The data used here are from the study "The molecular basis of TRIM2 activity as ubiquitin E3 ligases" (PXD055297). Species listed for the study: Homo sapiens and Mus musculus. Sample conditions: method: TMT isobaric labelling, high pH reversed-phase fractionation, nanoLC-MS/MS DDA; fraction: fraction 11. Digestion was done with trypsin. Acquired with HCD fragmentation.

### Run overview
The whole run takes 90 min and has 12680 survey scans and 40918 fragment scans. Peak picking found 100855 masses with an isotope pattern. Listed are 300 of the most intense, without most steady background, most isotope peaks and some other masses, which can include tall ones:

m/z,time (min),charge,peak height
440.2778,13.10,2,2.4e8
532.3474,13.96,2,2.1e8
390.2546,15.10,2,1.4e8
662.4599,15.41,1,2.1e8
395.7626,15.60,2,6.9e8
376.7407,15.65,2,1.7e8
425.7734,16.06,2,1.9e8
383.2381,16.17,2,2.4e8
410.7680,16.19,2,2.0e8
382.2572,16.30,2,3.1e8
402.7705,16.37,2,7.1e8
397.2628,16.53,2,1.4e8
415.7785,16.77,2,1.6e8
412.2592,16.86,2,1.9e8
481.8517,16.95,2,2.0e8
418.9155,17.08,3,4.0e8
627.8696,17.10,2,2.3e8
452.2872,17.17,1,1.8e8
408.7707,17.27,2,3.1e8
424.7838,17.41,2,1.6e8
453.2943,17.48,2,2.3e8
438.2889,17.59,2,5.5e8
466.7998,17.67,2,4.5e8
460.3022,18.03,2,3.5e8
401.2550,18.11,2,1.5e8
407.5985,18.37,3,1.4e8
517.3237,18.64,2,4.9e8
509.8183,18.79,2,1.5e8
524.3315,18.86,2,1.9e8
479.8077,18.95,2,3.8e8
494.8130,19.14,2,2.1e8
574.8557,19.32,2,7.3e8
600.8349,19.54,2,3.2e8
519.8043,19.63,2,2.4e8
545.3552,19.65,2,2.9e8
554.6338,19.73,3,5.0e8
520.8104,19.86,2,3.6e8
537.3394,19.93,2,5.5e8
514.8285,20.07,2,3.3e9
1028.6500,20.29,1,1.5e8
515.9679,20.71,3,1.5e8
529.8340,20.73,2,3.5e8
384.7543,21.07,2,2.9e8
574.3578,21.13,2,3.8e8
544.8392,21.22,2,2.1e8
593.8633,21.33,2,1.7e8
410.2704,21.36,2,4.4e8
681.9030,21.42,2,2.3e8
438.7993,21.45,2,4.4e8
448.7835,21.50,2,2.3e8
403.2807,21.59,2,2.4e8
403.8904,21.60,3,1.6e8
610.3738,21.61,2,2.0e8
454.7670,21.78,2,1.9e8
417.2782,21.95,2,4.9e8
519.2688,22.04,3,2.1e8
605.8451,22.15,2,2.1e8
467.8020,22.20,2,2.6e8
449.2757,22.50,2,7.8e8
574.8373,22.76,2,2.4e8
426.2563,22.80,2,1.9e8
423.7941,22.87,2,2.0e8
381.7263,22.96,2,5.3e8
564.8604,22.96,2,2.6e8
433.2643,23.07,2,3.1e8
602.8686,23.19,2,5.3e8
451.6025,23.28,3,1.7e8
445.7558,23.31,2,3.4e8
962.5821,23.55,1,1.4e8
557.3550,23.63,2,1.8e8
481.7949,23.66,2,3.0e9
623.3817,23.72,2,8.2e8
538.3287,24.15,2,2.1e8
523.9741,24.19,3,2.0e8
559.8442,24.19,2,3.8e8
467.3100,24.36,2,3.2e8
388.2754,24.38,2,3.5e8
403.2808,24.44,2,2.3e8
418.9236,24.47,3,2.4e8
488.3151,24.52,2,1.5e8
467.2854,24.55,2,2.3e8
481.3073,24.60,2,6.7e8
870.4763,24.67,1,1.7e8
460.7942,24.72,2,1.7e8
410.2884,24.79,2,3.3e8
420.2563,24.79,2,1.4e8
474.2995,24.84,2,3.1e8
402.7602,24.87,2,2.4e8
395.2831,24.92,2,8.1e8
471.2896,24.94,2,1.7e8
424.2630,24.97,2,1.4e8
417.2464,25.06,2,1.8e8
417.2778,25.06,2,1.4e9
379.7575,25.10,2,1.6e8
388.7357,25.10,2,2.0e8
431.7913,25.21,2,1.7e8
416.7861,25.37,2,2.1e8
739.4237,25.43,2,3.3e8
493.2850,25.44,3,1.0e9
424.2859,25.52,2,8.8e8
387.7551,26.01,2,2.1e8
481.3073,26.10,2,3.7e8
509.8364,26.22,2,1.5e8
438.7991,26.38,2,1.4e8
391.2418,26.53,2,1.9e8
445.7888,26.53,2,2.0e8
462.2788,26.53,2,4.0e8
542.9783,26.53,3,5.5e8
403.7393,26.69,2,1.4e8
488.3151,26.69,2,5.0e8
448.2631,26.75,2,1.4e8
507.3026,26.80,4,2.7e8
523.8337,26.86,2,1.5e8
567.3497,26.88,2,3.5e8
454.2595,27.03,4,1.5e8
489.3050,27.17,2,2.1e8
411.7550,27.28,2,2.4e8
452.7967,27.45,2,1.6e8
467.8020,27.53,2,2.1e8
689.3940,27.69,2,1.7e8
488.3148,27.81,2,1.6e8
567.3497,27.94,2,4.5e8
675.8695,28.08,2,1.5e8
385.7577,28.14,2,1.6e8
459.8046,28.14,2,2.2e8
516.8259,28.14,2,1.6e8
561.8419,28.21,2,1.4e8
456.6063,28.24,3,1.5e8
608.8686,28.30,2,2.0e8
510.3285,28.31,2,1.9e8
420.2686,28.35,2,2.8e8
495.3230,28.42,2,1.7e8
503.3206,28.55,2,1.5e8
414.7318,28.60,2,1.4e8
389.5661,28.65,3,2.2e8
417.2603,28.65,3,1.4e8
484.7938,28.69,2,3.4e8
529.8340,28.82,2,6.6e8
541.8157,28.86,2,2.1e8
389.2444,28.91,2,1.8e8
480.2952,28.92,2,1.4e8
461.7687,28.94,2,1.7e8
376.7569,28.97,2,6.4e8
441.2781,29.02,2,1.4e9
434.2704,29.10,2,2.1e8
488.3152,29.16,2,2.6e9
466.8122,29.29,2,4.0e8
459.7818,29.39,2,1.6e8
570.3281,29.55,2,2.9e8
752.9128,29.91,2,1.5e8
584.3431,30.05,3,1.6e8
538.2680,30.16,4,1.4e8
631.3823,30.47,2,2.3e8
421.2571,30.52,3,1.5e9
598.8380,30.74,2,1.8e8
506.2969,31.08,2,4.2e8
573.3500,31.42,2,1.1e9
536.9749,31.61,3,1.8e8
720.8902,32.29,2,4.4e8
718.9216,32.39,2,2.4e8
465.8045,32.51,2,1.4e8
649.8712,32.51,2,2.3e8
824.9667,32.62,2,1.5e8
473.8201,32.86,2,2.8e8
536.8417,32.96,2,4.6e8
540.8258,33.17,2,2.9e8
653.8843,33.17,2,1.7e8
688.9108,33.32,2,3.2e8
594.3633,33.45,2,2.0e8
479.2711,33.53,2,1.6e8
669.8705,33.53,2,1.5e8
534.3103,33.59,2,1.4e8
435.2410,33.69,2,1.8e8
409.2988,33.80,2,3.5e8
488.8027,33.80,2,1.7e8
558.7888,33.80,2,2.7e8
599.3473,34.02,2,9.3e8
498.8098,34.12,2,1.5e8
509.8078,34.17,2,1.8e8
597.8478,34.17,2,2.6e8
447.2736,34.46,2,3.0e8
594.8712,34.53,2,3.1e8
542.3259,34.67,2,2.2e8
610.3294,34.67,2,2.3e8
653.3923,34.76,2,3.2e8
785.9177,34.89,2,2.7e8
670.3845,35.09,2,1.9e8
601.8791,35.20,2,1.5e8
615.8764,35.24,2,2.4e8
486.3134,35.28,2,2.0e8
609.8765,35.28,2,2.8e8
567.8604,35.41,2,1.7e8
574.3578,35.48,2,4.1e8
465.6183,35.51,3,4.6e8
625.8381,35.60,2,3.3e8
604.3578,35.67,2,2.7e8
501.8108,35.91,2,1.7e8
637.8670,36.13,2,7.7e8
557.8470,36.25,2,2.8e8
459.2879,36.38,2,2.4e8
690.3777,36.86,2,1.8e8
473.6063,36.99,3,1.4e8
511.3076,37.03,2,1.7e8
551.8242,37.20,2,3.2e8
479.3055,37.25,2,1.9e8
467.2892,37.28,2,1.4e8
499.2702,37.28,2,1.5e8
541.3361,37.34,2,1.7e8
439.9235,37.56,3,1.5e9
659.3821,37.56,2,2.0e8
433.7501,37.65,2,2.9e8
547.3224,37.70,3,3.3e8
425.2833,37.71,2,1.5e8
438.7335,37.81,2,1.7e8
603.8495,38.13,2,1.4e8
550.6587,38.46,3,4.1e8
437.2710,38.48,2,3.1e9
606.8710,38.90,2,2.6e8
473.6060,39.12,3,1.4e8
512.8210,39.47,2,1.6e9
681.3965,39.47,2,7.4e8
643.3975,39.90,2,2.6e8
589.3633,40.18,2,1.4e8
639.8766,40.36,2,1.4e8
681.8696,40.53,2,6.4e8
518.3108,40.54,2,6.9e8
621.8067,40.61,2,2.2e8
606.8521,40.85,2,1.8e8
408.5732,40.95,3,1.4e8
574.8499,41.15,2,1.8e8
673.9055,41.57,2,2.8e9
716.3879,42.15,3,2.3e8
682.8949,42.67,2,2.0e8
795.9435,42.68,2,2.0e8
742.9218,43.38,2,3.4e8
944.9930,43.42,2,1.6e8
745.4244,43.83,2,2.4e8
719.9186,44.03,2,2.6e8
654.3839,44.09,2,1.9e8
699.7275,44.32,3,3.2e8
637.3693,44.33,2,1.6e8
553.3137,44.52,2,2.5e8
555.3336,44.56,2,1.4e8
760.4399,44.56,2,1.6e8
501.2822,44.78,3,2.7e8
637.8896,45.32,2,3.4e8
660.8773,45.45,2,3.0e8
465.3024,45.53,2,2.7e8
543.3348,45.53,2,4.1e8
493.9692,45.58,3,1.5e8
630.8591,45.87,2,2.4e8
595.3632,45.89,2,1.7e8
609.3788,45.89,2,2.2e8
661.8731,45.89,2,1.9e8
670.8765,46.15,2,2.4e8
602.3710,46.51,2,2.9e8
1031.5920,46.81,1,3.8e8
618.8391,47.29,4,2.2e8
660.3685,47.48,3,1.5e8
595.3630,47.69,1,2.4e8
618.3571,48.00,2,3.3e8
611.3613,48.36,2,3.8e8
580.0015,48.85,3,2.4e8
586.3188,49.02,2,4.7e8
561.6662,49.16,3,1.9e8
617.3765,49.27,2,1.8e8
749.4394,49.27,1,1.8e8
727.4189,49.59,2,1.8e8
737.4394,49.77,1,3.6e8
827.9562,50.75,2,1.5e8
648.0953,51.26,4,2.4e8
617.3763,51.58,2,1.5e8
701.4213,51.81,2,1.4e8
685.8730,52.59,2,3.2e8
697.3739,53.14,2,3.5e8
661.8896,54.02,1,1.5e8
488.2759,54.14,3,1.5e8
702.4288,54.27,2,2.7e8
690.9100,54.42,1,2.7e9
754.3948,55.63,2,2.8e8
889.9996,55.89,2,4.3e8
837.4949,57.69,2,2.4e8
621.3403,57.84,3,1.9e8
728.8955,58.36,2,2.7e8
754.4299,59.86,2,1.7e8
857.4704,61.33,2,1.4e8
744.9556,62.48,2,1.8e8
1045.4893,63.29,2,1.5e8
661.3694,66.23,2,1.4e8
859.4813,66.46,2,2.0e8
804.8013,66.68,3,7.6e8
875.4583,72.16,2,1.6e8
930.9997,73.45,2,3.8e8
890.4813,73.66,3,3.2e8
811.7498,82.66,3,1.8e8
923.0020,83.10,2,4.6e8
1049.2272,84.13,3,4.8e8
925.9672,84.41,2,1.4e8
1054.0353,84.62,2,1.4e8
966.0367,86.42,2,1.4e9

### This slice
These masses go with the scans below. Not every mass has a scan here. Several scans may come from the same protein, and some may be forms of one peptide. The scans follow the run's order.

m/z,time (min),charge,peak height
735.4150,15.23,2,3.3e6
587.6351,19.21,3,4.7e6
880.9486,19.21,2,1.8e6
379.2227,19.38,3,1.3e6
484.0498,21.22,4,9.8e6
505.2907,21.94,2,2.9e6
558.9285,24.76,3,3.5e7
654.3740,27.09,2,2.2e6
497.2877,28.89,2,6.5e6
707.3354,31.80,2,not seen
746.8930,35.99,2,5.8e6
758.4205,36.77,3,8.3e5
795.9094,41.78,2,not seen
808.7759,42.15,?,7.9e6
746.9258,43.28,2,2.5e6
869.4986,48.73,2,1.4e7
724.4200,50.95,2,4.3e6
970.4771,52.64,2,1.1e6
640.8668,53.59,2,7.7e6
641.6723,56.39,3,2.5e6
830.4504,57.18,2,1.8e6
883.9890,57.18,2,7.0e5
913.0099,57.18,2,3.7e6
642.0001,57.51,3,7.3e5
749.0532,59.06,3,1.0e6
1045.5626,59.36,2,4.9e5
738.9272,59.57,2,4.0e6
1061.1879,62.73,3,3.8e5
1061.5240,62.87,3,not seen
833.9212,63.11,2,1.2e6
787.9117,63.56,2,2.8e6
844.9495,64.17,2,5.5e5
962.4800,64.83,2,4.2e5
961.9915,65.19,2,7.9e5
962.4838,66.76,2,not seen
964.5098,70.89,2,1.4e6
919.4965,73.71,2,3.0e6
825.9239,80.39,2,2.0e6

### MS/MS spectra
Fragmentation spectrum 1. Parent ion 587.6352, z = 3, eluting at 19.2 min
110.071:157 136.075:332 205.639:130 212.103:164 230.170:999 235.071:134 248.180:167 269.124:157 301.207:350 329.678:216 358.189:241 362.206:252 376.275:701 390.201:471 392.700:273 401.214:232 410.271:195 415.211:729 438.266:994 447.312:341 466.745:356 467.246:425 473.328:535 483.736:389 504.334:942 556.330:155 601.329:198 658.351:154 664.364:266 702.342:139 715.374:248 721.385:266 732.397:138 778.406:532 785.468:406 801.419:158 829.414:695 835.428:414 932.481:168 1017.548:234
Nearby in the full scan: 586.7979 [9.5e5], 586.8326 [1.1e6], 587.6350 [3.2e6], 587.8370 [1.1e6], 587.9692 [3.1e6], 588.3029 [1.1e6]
Top hit: (tmt)-AHYGGNPGGGC(cam)GAK(tmt) - firm, 99%
Fragment assignments: 230.170 tag ion, 438.266 b(2), 504.334 y(3), 415.211 b(6)++, 376.275 y(1), 829.414 b(6), 778.406 y(6), 835.428 y(7), 483.736 b(8)-NH3++, 466.745 y(8)++, 301.207 b(1), 447.312 y(2), 136.075 immonium Y, 664.364 y(4), 721.385 y(5), 715.374 b(5), 358.189 b(5)++, 329.678 b(4)++, 601.329 b(3), 410.271 a(2), 932.481 y(8), 212.103 internal NP, 801.419 a(6), 269.124 internal GNP, 110.071 immonium H, 658.351 b(4)

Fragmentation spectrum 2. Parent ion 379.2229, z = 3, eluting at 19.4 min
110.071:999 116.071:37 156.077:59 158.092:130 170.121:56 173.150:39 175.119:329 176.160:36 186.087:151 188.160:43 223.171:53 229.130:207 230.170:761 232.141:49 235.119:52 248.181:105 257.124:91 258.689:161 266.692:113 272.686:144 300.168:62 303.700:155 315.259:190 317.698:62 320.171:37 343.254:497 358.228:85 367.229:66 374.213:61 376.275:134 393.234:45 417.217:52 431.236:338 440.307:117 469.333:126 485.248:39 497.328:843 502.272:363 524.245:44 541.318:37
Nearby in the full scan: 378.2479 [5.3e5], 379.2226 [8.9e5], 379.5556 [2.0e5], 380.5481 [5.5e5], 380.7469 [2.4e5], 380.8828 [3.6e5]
Top hit: (tmt)-LPGHAGGAAR - firm, 99%
Fragment assignments: 110.071 immonium H, 497.328 b(3), 230.170 tag ion, 343.254 b(1), 502.272 y(6), 431.236 y(5), 175.119 y(1), 229.130 y(2)-NH3, 315.259 a(1), 186.087 internal AGG, 158.092 y(1)-NH3, 469.333 a(3), 440.307 b(2), 257.124 internal AGGA, 300.168 y(3)-NH3, 317.698 b(4)++, 374.213 y(4), 485.248 y(6)-NH3, 320.171 y(7)++

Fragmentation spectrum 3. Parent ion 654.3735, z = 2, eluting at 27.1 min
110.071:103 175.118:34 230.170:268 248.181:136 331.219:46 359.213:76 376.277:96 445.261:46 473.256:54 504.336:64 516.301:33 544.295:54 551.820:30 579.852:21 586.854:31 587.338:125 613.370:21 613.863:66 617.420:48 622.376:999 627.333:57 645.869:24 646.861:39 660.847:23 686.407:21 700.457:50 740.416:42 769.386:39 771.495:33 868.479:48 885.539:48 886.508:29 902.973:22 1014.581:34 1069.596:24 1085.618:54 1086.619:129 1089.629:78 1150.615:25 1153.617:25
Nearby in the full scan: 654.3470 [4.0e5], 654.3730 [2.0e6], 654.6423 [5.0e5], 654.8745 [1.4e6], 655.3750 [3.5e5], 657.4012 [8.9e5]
Top hit: (tmt)-ENAM(ox)LQK(tmt) - firm, 99%
Fragment assignments: 622.376 parent-CH4SO++, 230.170 tag ion, 376.277 y(1), 359.213 b(1), 504.336 y(2), 627.333 b(4)-CH4SO, 473.256 b(2), 544.295 b(3), 700.457 y(4)-CH4SO, 885.539 y(6)-CH4SO, 868.479 b(6)-CH4SO, 617.420 y(3), 445.261 a(2), 331.219 a(1), 740.416 b(5)-CH4SO, 516.301 a(3), 771.495 y(5)-CH4SO

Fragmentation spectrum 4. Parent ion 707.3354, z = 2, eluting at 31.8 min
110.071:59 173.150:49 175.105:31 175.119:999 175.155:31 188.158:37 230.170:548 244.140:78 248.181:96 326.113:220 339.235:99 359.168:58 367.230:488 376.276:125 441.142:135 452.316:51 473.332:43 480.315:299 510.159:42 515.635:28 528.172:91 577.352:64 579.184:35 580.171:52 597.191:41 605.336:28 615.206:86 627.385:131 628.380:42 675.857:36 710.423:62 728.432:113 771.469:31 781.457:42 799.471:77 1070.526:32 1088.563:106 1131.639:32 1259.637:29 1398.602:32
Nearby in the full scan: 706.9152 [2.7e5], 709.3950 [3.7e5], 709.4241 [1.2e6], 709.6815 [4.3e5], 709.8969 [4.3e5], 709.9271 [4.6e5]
Top hit: (tmt)-HIFTASSDC(triox)R - good, 90%
Fragment assignments: 175.119 y(1), 230.170 tag ion, 367.230 b(1), 480.315 b(2), 326.113 y(2), 441.142 y(3), 627.385 b(3), 728.432 b(4), 1088.563 b(8), 339.235 a(1), 528.172 y(4), 615.206 y(5), 799.471 b(5), 710.423 b(4)-H2O, 110.071 immonium H, 452.316 a(2), 510.159 y(4)-H2O, 781.457 b(5)-H2O, 597.191 y(5)-H2O, 771.469 a(5)

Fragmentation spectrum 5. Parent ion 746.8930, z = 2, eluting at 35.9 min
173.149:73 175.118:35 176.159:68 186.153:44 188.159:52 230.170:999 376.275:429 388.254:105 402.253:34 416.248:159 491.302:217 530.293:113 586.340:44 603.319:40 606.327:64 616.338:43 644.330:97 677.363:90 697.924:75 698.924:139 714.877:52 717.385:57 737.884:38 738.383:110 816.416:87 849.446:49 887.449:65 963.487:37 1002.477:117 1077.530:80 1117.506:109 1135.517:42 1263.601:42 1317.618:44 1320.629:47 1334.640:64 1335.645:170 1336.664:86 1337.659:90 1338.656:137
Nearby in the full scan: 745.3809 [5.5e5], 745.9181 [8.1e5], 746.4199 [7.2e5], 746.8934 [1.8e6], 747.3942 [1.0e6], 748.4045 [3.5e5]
Top hit: (tmt)-WNNTAADDK(tmt) - firm, 99%
Fragment assignments: 230.170 tag ion, 376.275 y(1), 491.302 y(2), 416.248 b(1), 1002.477 b(7), 530.293 b(2), 738.383 parent-NH3++, 1117.506 b(8), 388.254 a(1), 644.330 b(3), 677.363 y(4), 816.416 b(5), 1077.530 y(8), 887.449 b(6), 606.327 y(3), 849.446 y(6), 616.338 a(3), 737.884 parent-H2O++, 963.487 y(7)

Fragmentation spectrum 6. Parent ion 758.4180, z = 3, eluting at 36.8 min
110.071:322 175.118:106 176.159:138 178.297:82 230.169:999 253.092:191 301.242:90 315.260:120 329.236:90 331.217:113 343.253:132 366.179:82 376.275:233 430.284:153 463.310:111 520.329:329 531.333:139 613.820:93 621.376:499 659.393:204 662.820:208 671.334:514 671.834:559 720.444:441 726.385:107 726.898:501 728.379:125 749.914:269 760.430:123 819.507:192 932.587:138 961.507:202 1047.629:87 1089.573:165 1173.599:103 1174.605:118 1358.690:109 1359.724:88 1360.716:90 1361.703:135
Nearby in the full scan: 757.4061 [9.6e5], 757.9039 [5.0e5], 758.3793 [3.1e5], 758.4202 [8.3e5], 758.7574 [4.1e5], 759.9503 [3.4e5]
Top hit: (tmt)-TVTQTSNQHDLVVTGSK(tmt) - firm, 99%
Fragment assignments: 230.169 tag ion, 671.834 b(10)++ isotope, 671.334 b(10)++, 621.376 y(4), 720.444 y(5), 520.329 y(3), 110.071 immonium H, 376.275 y(1), 662.820 b(10)-NH3++, 659.393 b(4), 961.507 b(7), 819.507 y(6), 253.092 internal HD, 1089.573 b(8), 430.284 b(2), 531.333 b(3), 932.587 y(7), 760.430 b(5), 331.217 b(1), 463.310 y(2), 613.820 b(9)++, 1047.629 y(8), 366.179 internal HDL

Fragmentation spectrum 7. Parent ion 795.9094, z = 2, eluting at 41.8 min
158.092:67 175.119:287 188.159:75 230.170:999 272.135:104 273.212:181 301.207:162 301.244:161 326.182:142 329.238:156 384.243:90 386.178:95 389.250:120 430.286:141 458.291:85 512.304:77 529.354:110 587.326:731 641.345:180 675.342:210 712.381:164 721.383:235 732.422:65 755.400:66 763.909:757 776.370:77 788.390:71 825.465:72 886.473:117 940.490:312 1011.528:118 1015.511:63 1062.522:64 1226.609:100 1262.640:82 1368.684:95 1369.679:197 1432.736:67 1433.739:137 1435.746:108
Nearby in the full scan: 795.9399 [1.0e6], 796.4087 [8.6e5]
Top hit: (tmt)-AM(ox)QEAIDAINNR - firm, 99%
Fragment assignments: 230.170 tag ion, 763.909 parent-CH4SO++, 587.326 y(5), 940.490 b(7)-CH4SO, 175.119 y(1), 273.212 a(1), 641.345 b(4)-CH4SO, 712.381 b(5)-CH4SO, 301.207 b(1), 1011.528 b(8)-CH4SO, 886.473 y(8), 272.135 y(2)-NH3, 1226.609 y(11)-CH4SO, 386.178 y(3)-NH3, 384.243 b(2)-CH4SO, 512.304 b(3)-CH4SO, 825.465 b(6)-CH4SO, 158.092 y(1)-NH3, 1015.511 y(9)

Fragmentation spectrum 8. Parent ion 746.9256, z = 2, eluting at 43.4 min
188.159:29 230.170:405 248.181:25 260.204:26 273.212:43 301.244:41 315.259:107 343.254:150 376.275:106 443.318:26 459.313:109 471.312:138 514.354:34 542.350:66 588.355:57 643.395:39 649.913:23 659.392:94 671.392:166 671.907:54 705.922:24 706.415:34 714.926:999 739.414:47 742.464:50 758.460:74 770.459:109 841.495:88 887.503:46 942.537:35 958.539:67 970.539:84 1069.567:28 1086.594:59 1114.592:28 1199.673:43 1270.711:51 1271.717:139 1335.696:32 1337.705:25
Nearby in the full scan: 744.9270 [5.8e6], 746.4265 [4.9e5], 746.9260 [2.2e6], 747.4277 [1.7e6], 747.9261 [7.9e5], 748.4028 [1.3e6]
Top hit: (tmt)-LQAEVAEM(ox)K(tmt) - firm, 99%
Fragment assignments: 714.926 parent-CH4SO++, 230.170 tag ion, 671.392 b(4), 343.254 b(1), 471.312 b(2), 459.313 y(2)-CH4SO, 770.459 b(5), 315.259 a(1), 376.275 y(1), 659.392 y(4)-CH4SO, 841.495 b(6), 970.539 b(7), 758.460 y(5)-CH4SO, 958.539 y(7)-CH4SO, 542.350 b(3), 1086.594 y(8)-CH4SO, 588.355 y(3)-CH4SO, 742.464 a(5), 887.503 y(6)-CH4SO, 643.395 a(4), 514.354 a(3), 443.318 a(2)

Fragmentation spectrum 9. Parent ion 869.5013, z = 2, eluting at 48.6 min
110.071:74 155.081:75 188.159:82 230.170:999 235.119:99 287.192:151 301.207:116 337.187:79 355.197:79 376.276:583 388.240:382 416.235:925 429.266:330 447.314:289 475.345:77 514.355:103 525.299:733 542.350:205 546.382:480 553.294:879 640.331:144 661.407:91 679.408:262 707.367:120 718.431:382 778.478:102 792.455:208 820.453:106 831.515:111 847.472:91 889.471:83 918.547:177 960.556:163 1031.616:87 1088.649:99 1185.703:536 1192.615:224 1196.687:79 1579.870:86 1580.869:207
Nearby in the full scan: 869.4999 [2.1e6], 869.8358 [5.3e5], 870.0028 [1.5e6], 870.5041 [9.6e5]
Top hit: (tmt)-GEHPGLSIGDVAK(tmt) - firm, 99%
Fragment assignments: 230.170 tag ion, 416.235 b(2), 553.294 b(3), 525.299 a(3), 376.276 y(1), 1185.703 y(10), 546.382 y(3), 388.240 a(2), 718.431 y(5), 447.314 y(2), 1192.615 b(10), 792.455 a(6), 918.547 y(7), 287.192 b(1), 707.367 b(5), 831.515 y(6), 820.453 b(6), 1088.649 y(9), 235.119 internal HP, 661.407 y(4), 889.471 b(7)-H2O, 355.197 internal PGLS, 155.081 internal PG, 110.071 immonium H

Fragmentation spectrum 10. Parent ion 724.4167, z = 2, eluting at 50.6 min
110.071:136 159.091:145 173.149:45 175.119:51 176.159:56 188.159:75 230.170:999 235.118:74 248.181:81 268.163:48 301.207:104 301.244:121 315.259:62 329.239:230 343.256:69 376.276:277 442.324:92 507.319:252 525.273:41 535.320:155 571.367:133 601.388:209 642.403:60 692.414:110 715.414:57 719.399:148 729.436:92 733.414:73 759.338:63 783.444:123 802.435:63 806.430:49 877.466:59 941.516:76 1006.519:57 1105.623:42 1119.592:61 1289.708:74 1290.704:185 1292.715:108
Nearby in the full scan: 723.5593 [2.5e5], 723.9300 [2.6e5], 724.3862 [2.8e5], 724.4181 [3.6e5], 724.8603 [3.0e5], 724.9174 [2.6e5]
Top hit: (tmt)-VIEASPDMK(tmt) - firm, 99%
Fragment assignments: 230.170 tag ion, 376.276 y(1), 507.319 y(2), 329.239 b(1), 719.399 y(4), 571.367 b(3), 301.244 a(1), 729.436 b(5), 442.324 b(2), 941.516 b(7), 1119.592 y(8), 642.403 b(4), 877.466 y(6), 1006.519 y(7), 715.414 parent-H2O++, 806.430 y(5)

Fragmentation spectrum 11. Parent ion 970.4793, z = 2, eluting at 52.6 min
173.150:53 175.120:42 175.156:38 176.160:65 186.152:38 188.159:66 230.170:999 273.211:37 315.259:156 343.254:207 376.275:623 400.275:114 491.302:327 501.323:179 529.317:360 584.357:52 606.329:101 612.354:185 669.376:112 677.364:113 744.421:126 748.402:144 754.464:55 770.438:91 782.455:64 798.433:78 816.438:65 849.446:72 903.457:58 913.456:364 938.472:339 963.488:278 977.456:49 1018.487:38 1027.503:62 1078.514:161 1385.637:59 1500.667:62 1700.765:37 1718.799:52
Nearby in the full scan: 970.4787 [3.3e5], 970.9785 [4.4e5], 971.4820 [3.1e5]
Compared with scan 5, this peptide measures about 447.17 Da heavier. Recurring here: scan 5's y(1), y(2), y(3), y(4), y(6) and y(7). Shifted by that mass: that scan's b(2) to 977.456 (b(6) here).
Top hit: (tmt)-LGEM(ox)WN(deam)NTAADDK(tmt) - good, 90%; (tmt)-LGEMW(ox)N(deam)NTAADDK(tmt) - speculative, 5%
Positional isomers that this scan does not fully resolve.
Fragment assignments, taking the likeliest candidate: 230.170 tag ion, 376.275 y(1), 913.456 b(6)-CH4SO, 529.317 b(3), 938.472 parent-CH4SO++, 491.302 y(2), 963.488 y(7), 343.254 b(1), 612.354 b(4)-CH4SO, 501.323 a(3), 1078.514 y(8), 315.259 a(1), 748.402 y(5), 400.275 b(2), 677.364 y(4), 606.329 y(3), 798.433 b(5)-CH4SO, 849.446 y(6), 1027.503 b(7)-CH4SO, 977.456 b(6)

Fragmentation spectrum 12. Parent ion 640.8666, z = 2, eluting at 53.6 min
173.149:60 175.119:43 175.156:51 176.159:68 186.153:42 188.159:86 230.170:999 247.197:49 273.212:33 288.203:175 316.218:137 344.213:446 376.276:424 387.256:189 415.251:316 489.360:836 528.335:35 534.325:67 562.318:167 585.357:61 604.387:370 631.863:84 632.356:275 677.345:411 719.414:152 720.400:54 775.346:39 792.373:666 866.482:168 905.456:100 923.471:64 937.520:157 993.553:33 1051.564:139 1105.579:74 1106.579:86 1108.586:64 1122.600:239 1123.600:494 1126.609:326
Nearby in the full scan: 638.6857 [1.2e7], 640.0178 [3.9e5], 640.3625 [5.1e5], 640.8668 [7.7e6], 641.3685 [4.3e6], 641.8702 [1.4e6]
Top hit: (tmt)-NAFDDLK(tmt) - firm, 99%
Fragment assignments: 230.170 tag ion, 489.360 y(2), 792.373 b(5), 344.213 b(1), 376.276 y(1), 677.345 b(4), 604.387 y(3), 415.251 b(2), 632.356 parent-NH3++, 387.256 a(2), 866.482 y(5), 562.318 b(3), 937.520 y(6), 719.414 y(4), 316.218 a(1), 905.456 b(6), 631.863 parent-H2O++, 534.325 a(3), 775.346 b(5)-NH3

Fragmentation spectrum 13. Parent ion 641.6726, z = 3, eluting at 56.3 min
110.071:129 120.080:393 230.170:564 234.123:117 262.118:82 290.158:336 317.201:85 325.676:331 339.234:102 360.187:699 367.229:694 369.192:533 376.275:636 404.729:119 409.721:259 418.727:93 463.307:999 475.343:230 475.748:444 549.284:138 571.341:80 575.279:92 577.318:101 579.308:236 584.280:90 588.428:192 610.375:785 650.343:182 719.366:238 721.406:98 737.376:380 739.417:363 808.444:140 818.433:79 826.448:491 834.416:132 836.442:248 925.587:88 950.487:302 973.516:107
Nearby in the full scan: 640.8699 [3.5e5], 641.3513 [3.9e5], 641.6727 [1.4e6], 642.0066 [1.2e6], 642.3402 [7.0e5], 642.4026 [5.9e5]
Top hit: (tmt)-HPDASVNFSEFSK(tmt) - firm, 99%
Fragment assignments: 463.307 y(2), 610.375 y(3), 360.187 b(5)-H2O++, 367.229 b(1), 376.275 y(1), 230.170 tag ion, 369.192 b(5)++, 826.448 y(5), 475.748 b(7)++, 120.080 immonium F, 737.376 b(5), 739.417 y(4), 290.158 b(3)++, 325.676 b(4)++, 950.487 b(7), 409.721 b(6)-H2O++, 836.442 b(6), 719.366 b(5)-H2O, 579.308 b(3), 650.343 b(4), 808.444 y(5)-H2O, 549.284 b(8)++, 110.071 immonium H, 234.123 internal NF-CO, 973.516 y(6), 339.234 a(1), 721.406 y(4)-H2O, 418.727 b(6)++, 584.280 b(9)-NH3++, 262.118 internal NF, 818.433 b(6)-H2O

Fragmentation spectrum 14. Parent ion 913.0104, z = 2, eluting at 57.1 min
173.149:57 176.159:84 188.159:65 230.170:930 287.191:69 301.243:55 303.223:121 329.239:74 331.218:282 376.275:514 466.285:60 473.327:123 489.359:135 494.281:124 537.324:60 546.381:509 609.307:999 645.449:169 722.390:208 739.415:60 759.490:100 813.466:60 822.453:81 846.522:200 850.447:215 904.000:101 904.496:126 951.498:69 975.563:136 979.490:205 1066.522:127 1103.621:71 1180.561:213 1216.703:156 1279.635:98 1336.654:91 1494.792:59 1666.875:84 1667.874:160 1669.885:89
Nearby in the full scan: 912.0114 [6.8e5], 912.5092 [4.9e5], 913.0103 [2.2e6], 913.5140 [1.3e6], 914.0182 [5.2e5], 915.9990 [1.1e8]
Top hit: (tmt)-TYDLQESNVGLK(tmt) - firm, 99%
Fragment assignments: 609.307 b(3), 230.170 tag ion, 376.275 y(1), 546.381 y(3), 331.218 b(1), 850.447 b(5), 1180.561 b(8), 722.390 b(4), 979.490 b(6), 846.522 y(6), 645.449 y(4), 1216.703 y(9), 975.563 y(7), 489.359 y(2), 1066.522 b(7), 904.496 parent-NH3++, 494.281 b(2), 303.223 a(1), 904.000 parent-H2O++, 759.490 y(5), 1279.635 b(9), 1336.654 b(10), 822.453 a(5), 1103.621 y(8), 951.498 a(6), 466.285 a(2), 1494.792 y(11)

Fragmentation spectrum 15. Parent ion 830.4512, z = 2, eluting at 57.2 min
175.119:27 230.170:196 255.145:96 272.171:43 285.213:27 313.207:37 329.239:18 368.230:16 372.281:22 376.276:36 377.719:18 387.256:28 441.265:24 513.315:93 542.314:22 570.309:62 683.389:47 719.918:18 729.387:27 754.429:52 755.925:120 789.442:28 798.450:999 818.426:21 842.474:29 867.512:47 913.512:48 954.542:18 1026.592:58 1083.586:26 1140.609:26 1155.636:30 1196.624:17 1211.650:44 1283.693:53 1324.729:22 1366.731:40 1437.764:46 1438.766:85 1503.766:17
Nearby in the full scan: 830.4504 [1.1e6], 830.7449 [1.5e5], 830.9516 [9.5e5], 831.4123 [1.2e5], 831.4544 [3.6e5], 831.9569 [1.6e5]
Top hit: (tmt)-M(ox)QELALSEGALPR - firm, 99%
Fragment assignments: 798.450 parent-CH4SO++, 230.170 tag ion, 255.145 y(2)-NH3, 513.315 y(5), 570.309 b(3)-CH4SO, 1026.592 y(10), 1283.693 y(12), 754.429 b(5)-CH4SO, 913.512 y(9), 867.512 b(6)-CH4SO, 683.389 b(4)-CH4SO, 1211.650 b(10)-CH4SO, 272.171 y(2), 1155.636 y(11), 842.474 y(8), 175.119 y(1), 729.387 y(7), 1140.609 b(9)-CH4SO, 1083.586 b(8)-CH4SO, 441.265 b(2)-CH4SO, 1324.729 b(11)-CH4SO, 818.426 b(5), 954.542 b(7)-CH4SO, 368.230 y(3)-NH3

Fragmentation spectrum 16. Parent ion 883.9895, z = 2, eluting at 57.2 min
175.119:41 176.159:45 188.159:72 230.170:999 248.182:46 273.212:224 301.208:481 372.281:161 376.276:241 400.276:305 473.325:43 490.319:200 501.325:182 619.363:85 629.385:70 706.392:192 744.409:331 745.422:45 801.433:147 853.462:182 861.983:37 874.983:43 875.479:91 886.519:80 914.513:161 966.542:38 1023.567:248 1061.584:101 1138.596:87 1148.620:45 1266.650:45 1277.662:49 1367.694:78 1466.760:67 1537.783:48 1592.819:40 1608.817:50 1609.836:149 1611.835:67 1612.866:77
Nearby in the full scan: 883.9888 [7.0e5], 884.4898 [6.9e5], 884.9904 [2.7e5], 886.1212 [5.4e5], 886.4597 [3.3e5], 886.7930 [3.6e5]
Top hit: (tmt)-AVTQDGLFSENK(tmt) - firm, 99%
Fragment assignments: 230.170 tag ion, 301.208 b(1), 744.409 b(5), 400.276 b(2), 1023.567 y(7), 376.276 y(1), 273.212 a(1), 490.319 y(2), 706.392 y(4), 853.462 y(5), 501.325 b(3), 372.281 a(2), 914.513 b(7), 801.433 b(6), 1061.584 b(8), 875.479 parent-NH3++, 1138.596 y(8), 619.363 y(3), 886.519 a(7), 1367.694 y(10), 629.385 b(4), 1466.760 y(11), 1277.662 b(10), 1148.620 b(9), 1266.650 y(9), 874.983 parent-H2O++, 473.325 a(3), 966.542 y(6)

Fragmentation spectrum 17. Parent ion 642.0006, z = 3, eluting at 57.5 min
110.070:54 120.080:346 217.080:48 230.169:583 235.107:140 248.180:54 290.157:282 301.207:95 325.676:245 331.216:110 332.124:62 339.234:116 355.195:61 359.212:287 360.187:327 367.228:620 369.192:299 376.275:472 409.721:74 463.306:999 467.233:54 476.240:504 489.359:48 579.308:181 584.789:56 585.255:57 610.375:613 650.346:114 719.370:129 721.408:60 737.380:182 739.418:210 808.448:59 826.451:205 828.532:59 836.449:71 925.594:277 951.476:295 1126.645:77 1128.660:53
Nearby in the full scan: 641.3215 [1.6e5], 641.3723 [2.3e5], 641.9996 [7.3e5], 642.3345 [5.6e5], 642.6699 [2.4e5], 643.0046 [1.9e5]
Compared with scan 13, this peptide measures about 0.98 Da heavier. Shared peaks include that scan's b(5), b(5)++, b(6), y(1), y(2), y(3), y(4) and y(5). Shifted by that mass, divided by the ion's charge: that scan's b(7) to 951.476, b(7)++ to 476.240.
Top hit: (tmt)-HPDASVN(deam)FSEFSK(tmt) - firm, 99%
Fragment assignments: 463.306 y(2), 367.228 b(1), 610.375 y(3), 230.169 tag ion, 476.240 b(7)++, 376.275 y(1), 120.080 immonium F, 360.187 b(5)-H2O++, 369.192 b(5)++, 951.476 b(7), 290.157 b(3)++, 325.676 b(4)++, 739.418 y(4), 826.451 y(5), 737.380 b(5), 579.308 b(3), 235.107 internal FS, 719.370 b(5)-H2O, 339.234 a(1), 650.346 b(4), 409.721 b(6)-H2O++, 836.449 b(6), 721.408 y(4)-H2O, 808.448 a(6), 585.255 internal PDASVN(deam), 110.070 immonium H, 467.233 b(7)-H2O++, 217.080 internal SE

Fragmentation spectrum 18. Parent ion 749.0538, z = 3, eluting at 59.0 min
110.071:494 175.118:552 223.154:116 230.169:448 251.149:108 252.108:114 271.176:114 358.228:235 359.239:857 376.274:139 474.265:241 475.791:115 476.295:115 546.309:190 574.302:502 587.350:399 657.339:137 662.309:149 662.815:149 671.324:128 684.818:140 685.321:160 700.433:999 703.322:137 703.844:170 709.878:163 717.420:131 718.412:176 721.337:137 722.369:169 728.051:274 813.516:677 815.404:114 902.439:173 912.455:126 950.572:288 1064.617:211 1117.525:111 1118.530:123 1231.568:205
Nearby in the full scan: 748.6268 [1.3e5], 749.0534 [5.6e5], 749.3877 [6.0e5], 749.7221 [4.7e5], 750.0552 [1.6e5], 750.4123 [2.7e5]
Top hit: (tmt)-QTDM(ox)TGSSQNHLLLDALR - firm, 99%
Fragment assignments: 700.433 y(6), 359.239 y(3), 813.516 y(7), 175.118 y(1), 574.302 b(3), 110.071 immonium H, 230.169 tag ion, 587.350 y(5), 950.572 y(8), 474.265 y(4), 358.228 b(1), 1064.617 y(9), 1231.568 b(10)-CH4SO, 546.309 a(3), 902.439 b(7)-CH4SO, 703.322 b(4)-H2O, 721.337 b(4), 657.339 b(4)-CH4SO, 1118.530 b(9)-CH4SO isotope, 223.154 internal HL-CO, 476.295 y(8)++ isotope, 475.791 y(8)++, 252.108 internal NH, 815.404 b(6)-CH4SO, 271.176 y(2)-NH3, 1117.525 b(9)-CH4SO, 251.149 internal HL

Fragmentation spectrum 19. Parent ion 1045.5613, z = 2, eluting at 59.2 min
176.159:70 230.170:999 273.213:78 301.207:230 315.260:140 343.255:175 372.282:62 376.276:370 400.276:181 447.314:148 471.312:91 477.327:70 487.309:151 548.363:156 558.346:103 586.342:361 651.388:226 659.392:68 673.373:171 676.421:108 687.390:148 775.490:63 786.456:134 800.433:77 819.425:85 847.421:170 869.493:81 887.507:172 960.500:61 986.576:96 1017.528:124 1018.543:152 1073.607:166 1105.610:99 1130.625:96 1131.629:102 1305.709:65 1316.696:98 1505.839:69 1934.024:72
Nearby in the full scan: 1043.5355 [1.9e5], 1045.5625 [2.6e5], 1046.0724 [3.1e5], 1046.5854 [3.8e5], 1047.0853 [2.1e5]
Top hit: (tmt)-AVSAEC(cam)LGPPLDSSTK(tmt) - firm, 99%
Fragment assignments: 230.170 tag ion, 376.276 y(1), 301.207 b(1), 651.388 y(4), 400.276 b(2), 847.421 b(6), 1073.607 y(8), 487.309 b(3), 687.390 b(5), 1017.528 b(8), 558.346 b(4), 1131.629 y(9) isotope, 1130.625 y(9), 819.425 a(6), 273.213 a(1), 477.327 y(2), 659.392 a(5), 372.282 a(2), 960.500 b(7)

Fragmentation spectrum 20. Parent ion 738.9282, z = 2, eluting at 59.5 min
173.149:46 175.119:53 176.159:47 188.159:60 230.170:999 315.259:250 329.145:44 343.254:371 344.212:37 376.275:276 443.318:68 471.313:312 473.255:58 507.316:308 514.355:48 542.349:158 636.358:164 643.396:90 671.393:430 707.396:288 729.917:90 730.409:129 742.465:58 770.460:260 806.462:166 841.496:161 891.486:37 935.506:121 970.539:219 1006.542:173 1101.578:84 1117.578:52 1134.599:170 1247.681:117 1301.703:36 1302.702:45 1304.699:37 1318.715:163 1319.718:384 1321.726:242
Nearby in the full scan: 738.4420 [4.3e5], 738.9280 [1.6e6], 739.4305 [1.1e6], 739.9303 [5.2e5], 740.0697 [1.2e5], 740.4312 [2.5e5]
Against scan 8, this peptide measures about 15.99 Da lighter. Shared peaks include scan 8's b(1), b(2), b(3), b(4), b(5), b(6), b(7) and y(1).
Top hit: (tmt)-LQAEVAEMK(tmt) - firm, 99%
Fragment assignments: 230.170 tag ion, 671.393 b(4), 343.254 b(1), 471.313 b(2), 507.316 y(2), 707.396 y(4), 376.275 y(1), 770.460 b(5), 315.259 a(1), 970.539 b(7), 1006.542 y(7), 1134.599 y(8), 806.462 y(5), 636.358 y(3), 841.496 b(6), 542.349 b(3), 730.409 parent-NH3++, 935.506 y(6), 643.396 a(4), 729.917 parent-H2O++, 1101.578 b(8), 443.318 a(2), 742.465 a(5), 1117.578 y(8)-NH3, 514.355 a(3), 329.145 internal QAE

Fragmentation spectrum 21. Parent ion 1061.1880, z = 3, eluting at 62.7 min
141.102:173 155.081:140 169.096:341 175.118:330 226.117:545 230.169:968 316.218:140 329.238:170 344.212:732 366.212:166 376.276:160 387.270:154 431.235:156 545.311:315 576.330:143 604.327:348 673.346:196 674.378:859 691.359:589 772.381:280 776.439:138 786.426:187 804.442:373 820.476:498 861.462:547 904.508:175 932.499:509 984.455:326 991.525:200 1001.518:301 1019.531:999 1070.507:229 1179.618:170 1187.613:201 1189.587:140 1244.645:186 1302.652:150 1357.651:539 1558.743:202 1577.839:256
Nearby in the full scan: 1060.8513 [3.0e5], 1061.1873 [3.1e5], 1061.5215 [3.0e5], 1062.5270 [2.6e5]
Top hit: (tmt)-NPYSLGASPAGPAFGGSPATSM(ox)EDASEVIR - good, 90%
Fragment assignments: 1019.531 b(8), 230.169 tag ion, 674.378 y(6), 344.212 b(1), 691.359 b(4), 861.462 b(6), 226.117 internal PAG, 1357.651 y(13)-CH4SO, 932.499 b(7), 804.442 b(5), 604.327 b(3), 169.096 internal PA, 175.118 y(1), 1001.518 b(8)-H2O, 772.381 y(7)-NH3, 1187.613 b(10), 673.346 b(4)-H2O, 786.426 b(5)-H2O, 1244.645 b(11), 904.508 a(7), 141.102 internal PA-CO, 387.270 y(3), 576.330 a(3), 316.218 a(1), 155.081 internal GP

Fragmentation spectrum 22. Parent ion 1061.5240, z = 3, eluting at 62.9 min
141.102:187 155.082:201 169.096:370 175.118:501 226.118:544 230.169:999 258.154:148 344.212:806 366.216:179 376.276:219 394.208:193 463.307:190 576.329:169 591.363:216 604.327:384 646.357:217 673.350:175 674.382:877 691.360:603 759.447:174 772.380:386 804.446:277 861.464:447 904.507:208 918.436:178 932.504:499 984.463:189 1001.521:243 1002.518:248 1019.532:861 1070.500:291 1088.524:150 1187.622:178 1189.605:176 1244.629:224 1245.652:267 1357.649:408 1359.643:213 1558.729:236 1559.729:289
Top hit: (tmt)-NPYSLGASPAGPAFGGSPATSM(ox)EDASEVIR isolated at M+1 - fair, 80%
Fragment assignments: 230.169 tag ion, 674.382 y(6), 1019.532 b(8), 344.212 b(1), 691.360 b(4), 226.118 internal PAG, 175.118 y(1), 932.504 b(7), 861.464 b(6), 1357.649 y(13)-CH4SO, 772.380 y(7)-NH3, 604.327 b(3), 169.096 internal PA, 1559.729 y(16)-CH4SO isotope, 804.446 b(5), 1002.518 b(8)-H2O isotope, 1001.521 b(8)-H2O, 1558.729 y(16)-CH4SO, 904.507 a(7), 155.082 internal GP, 394.208 internal PAGPA, 141.102 internal PA-CO, 1187.622 b(10), 673.350 b(4)-H2O, 576.329 a(3), 1088.524 y(10)-CH4SO

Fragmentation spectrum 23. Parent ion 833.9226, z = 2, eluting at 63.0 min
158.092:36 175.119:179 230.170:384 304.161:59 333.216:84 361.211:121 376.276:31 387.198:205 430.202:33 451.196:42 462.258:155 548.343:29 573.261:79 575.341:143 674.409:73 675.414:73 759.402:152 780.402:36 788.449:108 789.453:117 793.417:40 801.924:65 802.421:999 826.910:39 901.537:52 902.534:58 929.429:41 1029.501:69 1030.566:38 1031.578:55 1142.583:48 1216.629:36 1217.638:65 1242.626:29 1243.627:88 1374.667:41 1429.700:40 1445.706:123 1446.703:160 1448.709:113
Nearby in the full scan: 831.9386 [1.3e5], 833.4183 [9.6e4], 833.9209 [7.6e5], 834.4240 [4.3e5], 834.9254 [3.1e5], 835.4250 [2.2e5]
Top hit: (tmt)-MTIVNLEADM(ox)ER - firm, 99%
Fragment assignments: 230.170 tag ion, 387.198 y(3)-CH4SO, 175.119 y(1), 462.258 b(2), 575.341 b(3), 361.211 b(1), 788.449 b(5), 333.216 a(1), 573.261 y(5)-CH4SO, 674.409 b(4), 801.924 parent-CH4SO++, 304.161 y(2), 902.534 b(6) isotope, 901.537 b(6), 451.196 y(3), 929.429 y(8)-CH4SO, 1216.629 b(9), 158.092 y(1)-NH3, 1242.626 y(11)-CH4SO

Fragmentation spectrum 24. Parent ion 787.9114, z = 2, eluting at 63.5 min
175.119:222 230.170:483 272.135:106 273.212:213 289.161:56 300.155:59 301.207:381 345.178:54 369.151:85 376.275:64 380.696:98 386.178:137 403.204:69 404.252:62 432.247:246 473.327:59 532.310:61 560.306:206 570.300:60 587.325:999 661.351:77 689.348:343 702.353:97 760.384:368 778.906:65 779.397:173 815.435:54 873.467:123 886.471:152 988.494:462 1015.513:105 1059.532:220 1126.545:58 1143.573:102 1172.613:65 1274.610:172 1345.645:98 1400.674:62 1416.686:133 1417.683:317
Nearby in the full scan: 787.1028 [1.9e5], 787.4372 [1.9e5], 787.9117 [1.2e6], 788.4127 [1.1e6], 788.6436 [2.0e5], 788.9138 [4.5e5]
Relative to scan 7, the neutral mass is about 16.00 Da lighter. Recurring here: scan 7's b(1), y(1), y(5), y(8) and y(9).
Top hit: (tmt)-AMQEAIDAINNR - firm, 99%
Fragment assignments: 587.325 y(5), 230.170 tag ion, 988.494 b(7), 301.207 b(1), 760.384 b(5), 689.348 b(4), 432.247 b(2), 175.119 y(1), 1059.532 b(8), 273.212 a(1), 560.306 b(3), 779.397 parent-NH3++, 1274.610 y(11), 886.471 y(8), 386.178 y(3)-NH3, 873.467 b(6), 272.135 y(2)-NH3, 1015.513 y(9), 1143.573 y(10), 702.353 y(6), 661.351 a(4), 403.204 y(3), 778.906 parent-H2O++, 1172.613 b(9), 404.252 a(2), 532.310 a(3), 570.300 y(5)-NH3, 300.155 internal AID, 1126.545 y(10)-NH3, 289.161 y(2), 815.435 y(7)

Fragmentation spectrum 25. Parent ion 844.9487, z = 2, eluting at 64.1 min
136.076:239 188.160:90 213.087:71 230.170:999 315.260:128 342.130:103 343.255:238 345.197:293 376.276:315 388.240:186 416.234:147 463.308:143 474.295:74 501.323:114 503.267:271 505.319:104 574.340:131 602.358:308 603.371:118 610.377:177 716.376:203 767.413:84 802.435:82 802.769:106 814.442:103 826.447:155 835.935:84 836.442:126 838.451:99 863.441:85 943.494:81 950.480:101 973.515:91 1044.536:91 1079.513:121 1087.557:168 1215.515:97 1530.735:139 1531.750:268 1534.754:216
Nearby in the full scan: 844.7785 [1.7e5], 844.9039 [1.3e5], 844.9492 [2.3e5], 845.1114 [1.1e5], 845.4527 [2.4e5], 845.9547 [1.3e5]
Relative to scan 13, this peptide measures about 234.11 Da lighter. Recurring here: scan 13's y(1), y(2), y(3), y(5) and y(6). Shifted by that mass: that scan's b(3) to 345.197 (b(1) here), b(4) to 416.234 (b(2) here), b(5) to 503.267 (b(3) here), b(7) to 716.376 (b(5) here).
Top hit: (tmt)-DASVNFSEFSK(tmt) - firm, 99%
Fragment assignments: 230.170 tag ion, 376.276 y(1), 345.197 b(1), 503.267 b(3), 716.376 b(5), 388.240 a(2), 610.377 y(3), 1087.557 y(7), 826.447 y(5), 416.234 b(2), 463.308 y(2), 836.442 parent-NH3++, 1079.513 b(8), 950.480 b(7), 973.515 y(6), 863.441 b(6), 835.935 parent-H2O++

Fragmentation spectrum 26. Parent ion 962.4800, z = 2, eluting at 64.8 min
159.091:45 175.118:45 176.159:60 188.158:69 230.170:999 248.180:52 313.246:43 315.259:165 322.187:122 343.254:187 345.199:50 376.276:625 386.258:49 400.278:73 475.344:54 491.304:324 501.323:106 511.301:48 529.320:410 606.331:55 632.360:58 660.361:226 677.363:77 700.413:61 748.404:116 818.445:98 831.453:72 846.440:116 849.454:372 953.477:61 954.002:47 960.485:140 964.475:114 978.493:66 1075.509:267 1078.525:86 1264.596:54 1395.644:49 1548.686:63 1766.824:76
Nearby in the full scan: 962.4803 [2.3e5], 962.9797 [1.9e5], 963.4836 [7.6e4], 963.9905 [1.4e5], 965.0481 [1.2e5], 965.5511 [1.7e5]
Relative to scan 11, the neutral mass is about 16.00 Da lighter. Recurring here: scan 11's b(3), y(1), y(2), y(3), y(4), y(5), y(6) and y(8).
Top hit: (tmt)-LGEMWNN(deam)TAADDK(tmt) - firm, 99%
Fragment assignments: 230.170 tag ion, 376.276 y(1), 529.320 b(3), 849.454 y(6), 491.304 y(2), 1075.509 b(7), 660.361 b(4), 343.254 b(1), 315.259 a(1), 960.485 b(6), 748.404 y(5), 846.440 b(5), 964.475 y(7), 501.323 a(3), 818.445 a(5), 1078.525 y(8), 677.363 y(4), 400.278 b(2), 1548.686 b(12), 953.477 parent-H2O++, 632.360 a(4), 606.331 y(3), 1264.596 y(9), 1395.644 y(10), 159.091 immonium W

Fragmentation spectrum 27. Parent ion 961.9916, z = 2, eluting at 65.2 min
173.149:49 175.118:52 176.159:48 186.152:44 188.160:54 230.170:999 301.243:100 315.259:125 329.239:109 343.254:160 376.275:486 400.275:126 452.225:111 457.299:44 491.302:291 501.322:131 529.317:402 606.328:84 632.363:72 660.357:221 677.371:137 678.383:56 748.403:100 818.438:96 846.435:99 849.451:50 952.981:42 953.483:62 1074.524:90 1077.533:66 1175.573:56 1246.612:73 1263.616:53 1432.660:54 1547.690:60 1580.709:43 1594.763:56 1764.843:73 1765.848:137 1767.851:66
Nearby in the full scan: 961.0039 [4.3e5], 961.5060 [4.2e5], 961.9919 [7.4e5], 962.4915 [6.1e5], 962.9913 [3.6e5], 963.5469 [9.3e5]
Against scan 26, the neutral mass is about 0.98 Da lighter. Recurring here: that scan's b(4), b(5), y(1), y(2), y(3), y(4), y(5) and y(6). Shifted by that mass: that scan's b(7) to 1074.524, b(12) to 1547.690, y(8) to 1077.533, y(9) to 1263.616.
Top hit: (tmt)-LGEMWNNTAADDK(tmt) - firm, 99%
Fragment assignments: 230.170 tag ion, 376.275 y(1), 529.317 b(3), 491.302 y(2), 660.357 b(4), 343.254 b(1), 677.371 y(4), 501.322 a(3), 400.275 b(2), 315.259 a(1), 748.403 y(5), 846.435 b(5), 818.438 a(5), 1074.524 b(7), 606.328 y(3), 1246.612 b(9), 632.363 a(4), 1077.533 y(8), 953.483 parent-H2O++ isotope, 1547.690 b(12), 1175.573 b(8), 1432.660 b(11), 1263.616 y(9), 849.451 y(6), 1580.709 y(12), 952.981 parent-H2O++

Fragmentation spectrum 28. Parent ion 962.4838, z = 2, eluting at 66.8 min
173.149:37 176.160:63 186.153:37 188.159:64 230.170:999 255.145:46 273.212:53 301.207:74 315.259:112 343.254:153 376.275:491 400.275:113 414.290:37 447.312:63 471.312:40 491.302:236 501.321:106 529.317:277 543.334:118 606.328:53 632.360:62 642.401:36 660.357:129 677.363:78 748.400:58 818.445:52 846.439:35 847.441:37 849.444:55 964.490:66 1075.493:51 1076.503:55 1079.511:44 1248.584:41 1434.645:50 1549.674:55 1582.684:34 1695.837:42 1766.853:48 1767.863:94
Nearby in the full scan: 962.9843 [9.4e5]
Same precursor as scan 26, but 2 min later. The peaks in common include scan 26's b(4), b(5), y(1), y(2), y(3), y(4), y(5) and y(6).
Top hit: (tmt)-LGEMWNN(deam)TAADDK(tmt) - good, 95%
Fragment assignments: 230.170 tag ion, 376.275 y(1), 529.317 b(3), 491.302 y(2), 343.254 b(1), 660.357 b(4), 400.275 b(2), 315.259 a(1), 501.321 a(3), 677.363 y(4), 632.360 a(4), 748.400 y(5), 849.444 y(6), 606.328 y(3), 818.445 a(5), 847.441 b(5) isotope, 846.439 b(5)

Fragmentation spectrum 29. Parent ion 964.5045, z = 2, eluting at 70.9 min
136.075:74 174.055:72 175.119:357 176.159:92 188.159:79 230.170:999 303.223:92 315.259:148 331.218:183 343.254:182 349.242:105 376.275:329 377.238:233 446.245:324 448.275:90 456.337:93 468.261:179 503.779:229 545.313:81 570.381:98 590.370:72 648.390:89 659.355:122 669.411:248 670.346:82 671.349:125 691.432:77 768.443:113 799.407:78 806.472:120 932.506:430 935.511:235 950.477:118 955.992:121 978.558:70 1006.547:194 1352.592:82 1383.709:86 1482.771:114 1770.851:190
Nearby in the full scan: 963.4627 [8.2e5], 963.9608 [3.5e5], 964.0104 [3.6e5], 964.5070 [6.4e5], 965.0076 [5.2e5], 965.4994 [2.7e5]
Top hit: (tmt)-ILNM(ox)DFETEVDK(tmt) - fair, 70%; (tmt)-TDVNYQFTQIVVDR isolated at M+1 - speculative, 10%
Different peptides fit this precursor.
Fragment assignments, taking the likeliest candidate: 230.170 tag ion, 932.506 parent-CH4SO++, 376.275 y(1), 343.254 b(1), 315.259 a(1), 955.992 parent-NH3++, 768.443 b(5)-CH4SO, 570.381 b(3), 456.337 b(2), 590.370 y(3)

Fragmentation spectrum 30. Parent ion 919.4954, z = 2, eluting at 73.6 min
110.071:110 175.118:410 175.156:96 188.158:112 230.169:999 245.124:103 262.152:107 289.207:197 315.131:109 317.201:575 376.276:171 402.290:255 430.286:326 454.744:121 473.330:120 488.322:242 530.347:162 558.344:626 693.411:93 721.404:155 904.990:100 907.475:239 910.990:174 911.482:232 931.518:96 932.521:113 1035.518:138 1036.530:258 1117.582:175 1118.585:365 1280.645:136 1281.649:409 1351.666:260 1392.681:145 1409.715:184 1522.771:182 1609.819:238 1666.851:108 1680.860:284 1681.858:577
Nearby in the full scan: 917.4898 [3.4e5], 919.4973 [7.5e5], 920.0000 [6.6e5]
Top hit: (tmt)-SLQYGEQVSEILSR - firm, 99%
Fragment assignments: 230.169 tag ion, 558.344 b(3), 317.201 b(1), 175.118 y(1), 430.286 b(2), 402.290 a(2), 488.322 y(4), 907.475 b(6), 289.207 a(1), 1117.582 y(10), 910.990 parent-NH3++, 530.347 a(3), 721.404 b(4), 1035.518 b(7), 1280.645 y(11), 932.521 y(8) isotope, 315.131 internal GEQ, 262.152 y(2), 245.124 y(2)-NH3, 931.518 y(8), 693.411 a(4)

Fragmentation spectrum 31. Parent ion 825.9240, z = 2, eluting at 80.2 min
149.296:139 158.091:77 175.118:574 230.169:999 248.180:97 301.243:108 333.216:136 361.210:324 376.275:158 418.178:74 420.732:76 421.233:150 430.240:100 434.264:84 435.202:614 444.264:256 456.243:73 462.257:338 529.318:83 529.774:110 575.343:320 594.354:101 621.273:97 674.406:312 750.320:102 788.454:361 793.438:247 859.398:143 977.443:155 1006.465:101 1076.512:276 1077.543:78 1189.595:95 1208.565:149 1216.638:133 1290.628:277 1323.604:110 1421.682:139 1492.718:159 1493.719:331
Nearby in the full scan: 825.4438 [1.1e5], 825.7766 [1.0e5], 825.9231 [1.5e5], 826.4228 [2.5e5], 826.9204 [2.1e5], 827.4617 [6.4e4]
Compared with scan 23, this peptide measures about 16.00 Da lighter. The peaks in common include scan 23's b(1), b(2), b(3), b(4), b(5), b(9) and y(1). Shifted by that mass: scan 23's y(3) to 435.202.
Top hit: (tmt)-MTIVNLEADMER - firm, 99%
Fragment assignments: 230.169 tag ion, 435.202 y(3), 175.118 y(1), 788.454 b(5), 462.257 b(2), 361.210 b(1), 575.343 b(3), 674.406 b(4), 1290.628 y(11), 1076.512 y(9), 977.443 y(8), 333.216 a(1), 1216.638 b(9), 750.320 y(6), 621.273 y(5), 1189.595 y(10), 434.264 a(2), 158.091 y(1)-NH3, 418.178 y(3)-NH3, 456.243 internal VNLE

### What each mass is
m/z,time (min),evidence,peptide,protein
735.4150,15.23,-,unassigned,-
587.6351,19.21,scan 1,(tmt)-AHYGGNPGGGC(cam)GAK(tmt),Lrrc4b
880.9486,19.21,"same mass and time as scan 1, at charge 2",(tmt)-AHYGGNPGGGC(cam)GAK(tmt),Lrrc4b
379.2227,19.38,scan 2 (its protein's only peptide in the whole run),(tmt)-LPGHAGGAAR,Cdkn2a (rests on one peptide)
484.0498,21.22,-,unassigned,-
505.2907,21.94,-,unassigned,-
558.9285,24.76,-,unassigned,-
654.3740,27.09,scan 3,(tmt)-ENAM(ox)LQK(tmt),Kif21b
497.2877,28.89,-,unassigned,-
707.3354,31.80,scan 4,(tmt)-HIFTASSDC(triox)R,Kif21b
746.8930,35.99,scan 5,(tmt)-WNNTAADDK(tmt),Hmgb1 (or a close relative)
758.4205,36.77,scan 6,(tmt)-TVTQTSNQHDLVVTGSK(tmt),Kif21b
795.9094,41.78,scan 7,(tmt)-AM(ox)QEAIDAINNR,Kif21b
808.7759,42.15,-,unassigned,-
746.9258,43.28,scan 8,(tmt)-LQAEVAEM(ox)K(tmt),Kif21b
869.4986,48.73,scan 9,(tmt)-GEHPGLSIGDVAK(tmt),Hmgb1 (or a close relative)
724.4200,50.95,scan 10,(tmt)-VIEASPDMK(tmt),Dnajc13
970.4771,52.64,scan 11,(tmt)-LGEM(ox)WN(deam)NTAADDK(tmt) (site uncertain),Hmgb1 (or a close relative)
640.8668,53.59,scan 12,(tmt)-NAFDDLK(tmt),Lrrc4b
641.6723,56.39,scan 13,(tmt)-HPDASVNFSEFSK(tmt),Hmgb1
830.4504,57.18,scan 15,(tmt)-M(ox)QELALSEGALPR,Dnajc13
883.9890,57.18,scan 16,(tmt)-AVTQDGLFSENK(tmt),Dnajc13
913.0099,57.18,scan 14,(tmt)-TYDLQESNVGLK(tmt),Septin6
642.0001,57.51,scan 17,(tmt)-HPDASVN(deam)FSEFSK(tmt),Hmgb1
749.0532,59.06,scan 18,(tmt)-QTDM(ox)TGSSQNHLLLDALR,Kif21b
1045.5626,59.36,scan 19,(tmt)-AVSAEC(cam)LGPPLDSSTK(tmt),Kif21b
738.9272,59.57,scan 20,(tmt)-LQAEVAEMK(tmt),Kif21b
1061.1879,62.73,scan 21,(tmt)-NPYSLGASPAGPAFGGSPATSM(ox)EDASEVIR,Kif21b
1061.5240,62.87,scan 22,(tmt)-NPYSLGASPAGPAFGGSPATSM(ox)EDASEVIR isolated at M+1 (uncertain),"Kif21b, if the peptide is right"
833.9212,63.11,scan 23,(tmt)-MTIVNLEADM(ox)ER,Kif21b
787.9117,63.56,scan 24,(tmt)-AMQEAIDAINNR,Kif21b
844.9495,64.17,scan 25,(tmt)-DASVNFSEFSK(tmt),Hmgb1
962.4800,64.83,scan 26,(tmt)-LGEMWNN(deam)TAADDK(tmt),Hmgb1 (or a close relative)
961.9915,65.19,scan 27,(tmt)-LGEMWNNTAADDK(tmt),Hmgb1 (or a close relative)
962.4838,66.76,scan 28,(tmt)-LGEMWNN(deam)TAADDK(tmt),Hmgb1 (or a close relative)
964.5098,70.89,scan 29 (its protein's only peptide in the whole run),(tmt)-ILNM(ox)DFETEVDK(tmt) (uncertain),"Ddx47, if the peptide is right (rests on one peptide)"
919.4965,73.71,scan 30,(tmt)-SLQYGEQVSEILSR,Dnajc13
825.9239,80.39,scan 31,(tmt)-MTIVNLEADMER,Kif21b

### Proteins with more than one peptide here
- Scans 1 and 12: 2 peptides of Leucine-rich repeat-containing protein 4B (Lrrc4b, P0C192). These scans cover residues 273-279 and 670-683 of its 709 residues.
- Scans 3, 4, 6, 7, 8, 18, 19, 20, 21, 23, 24 and 31: 9 peptides of Kinesin-like protein KIF21B (Kif21b, Q9QXL1). These scans cover residues 424-430, 441-452, 514-543, 749-757, 932-943, 1065-1082, 1148-1163, 1462-1478 and 1601-1610 of its 1668 residues. Scan 22 may belong here too.
- Scans 5, 9, 11, 13, 17, 25, 26, 27 and 28: 5 peptides of High mobility group protein B1 (Hmgb1, P63158). These scans cover residues 31-43, 115-127 and 129-141 of its 215 residues. 3 of the peptides could also come from a close relative.
- Scans 10, 15, 16 and 30: 4 peptides of DnaJ heat shock protein family (Hsp40) member C13 (Dnajc13, D4AFX7). These scans cover residues 389-400, 600-612, 966-974 and 2174-2187 of its 2248 residues.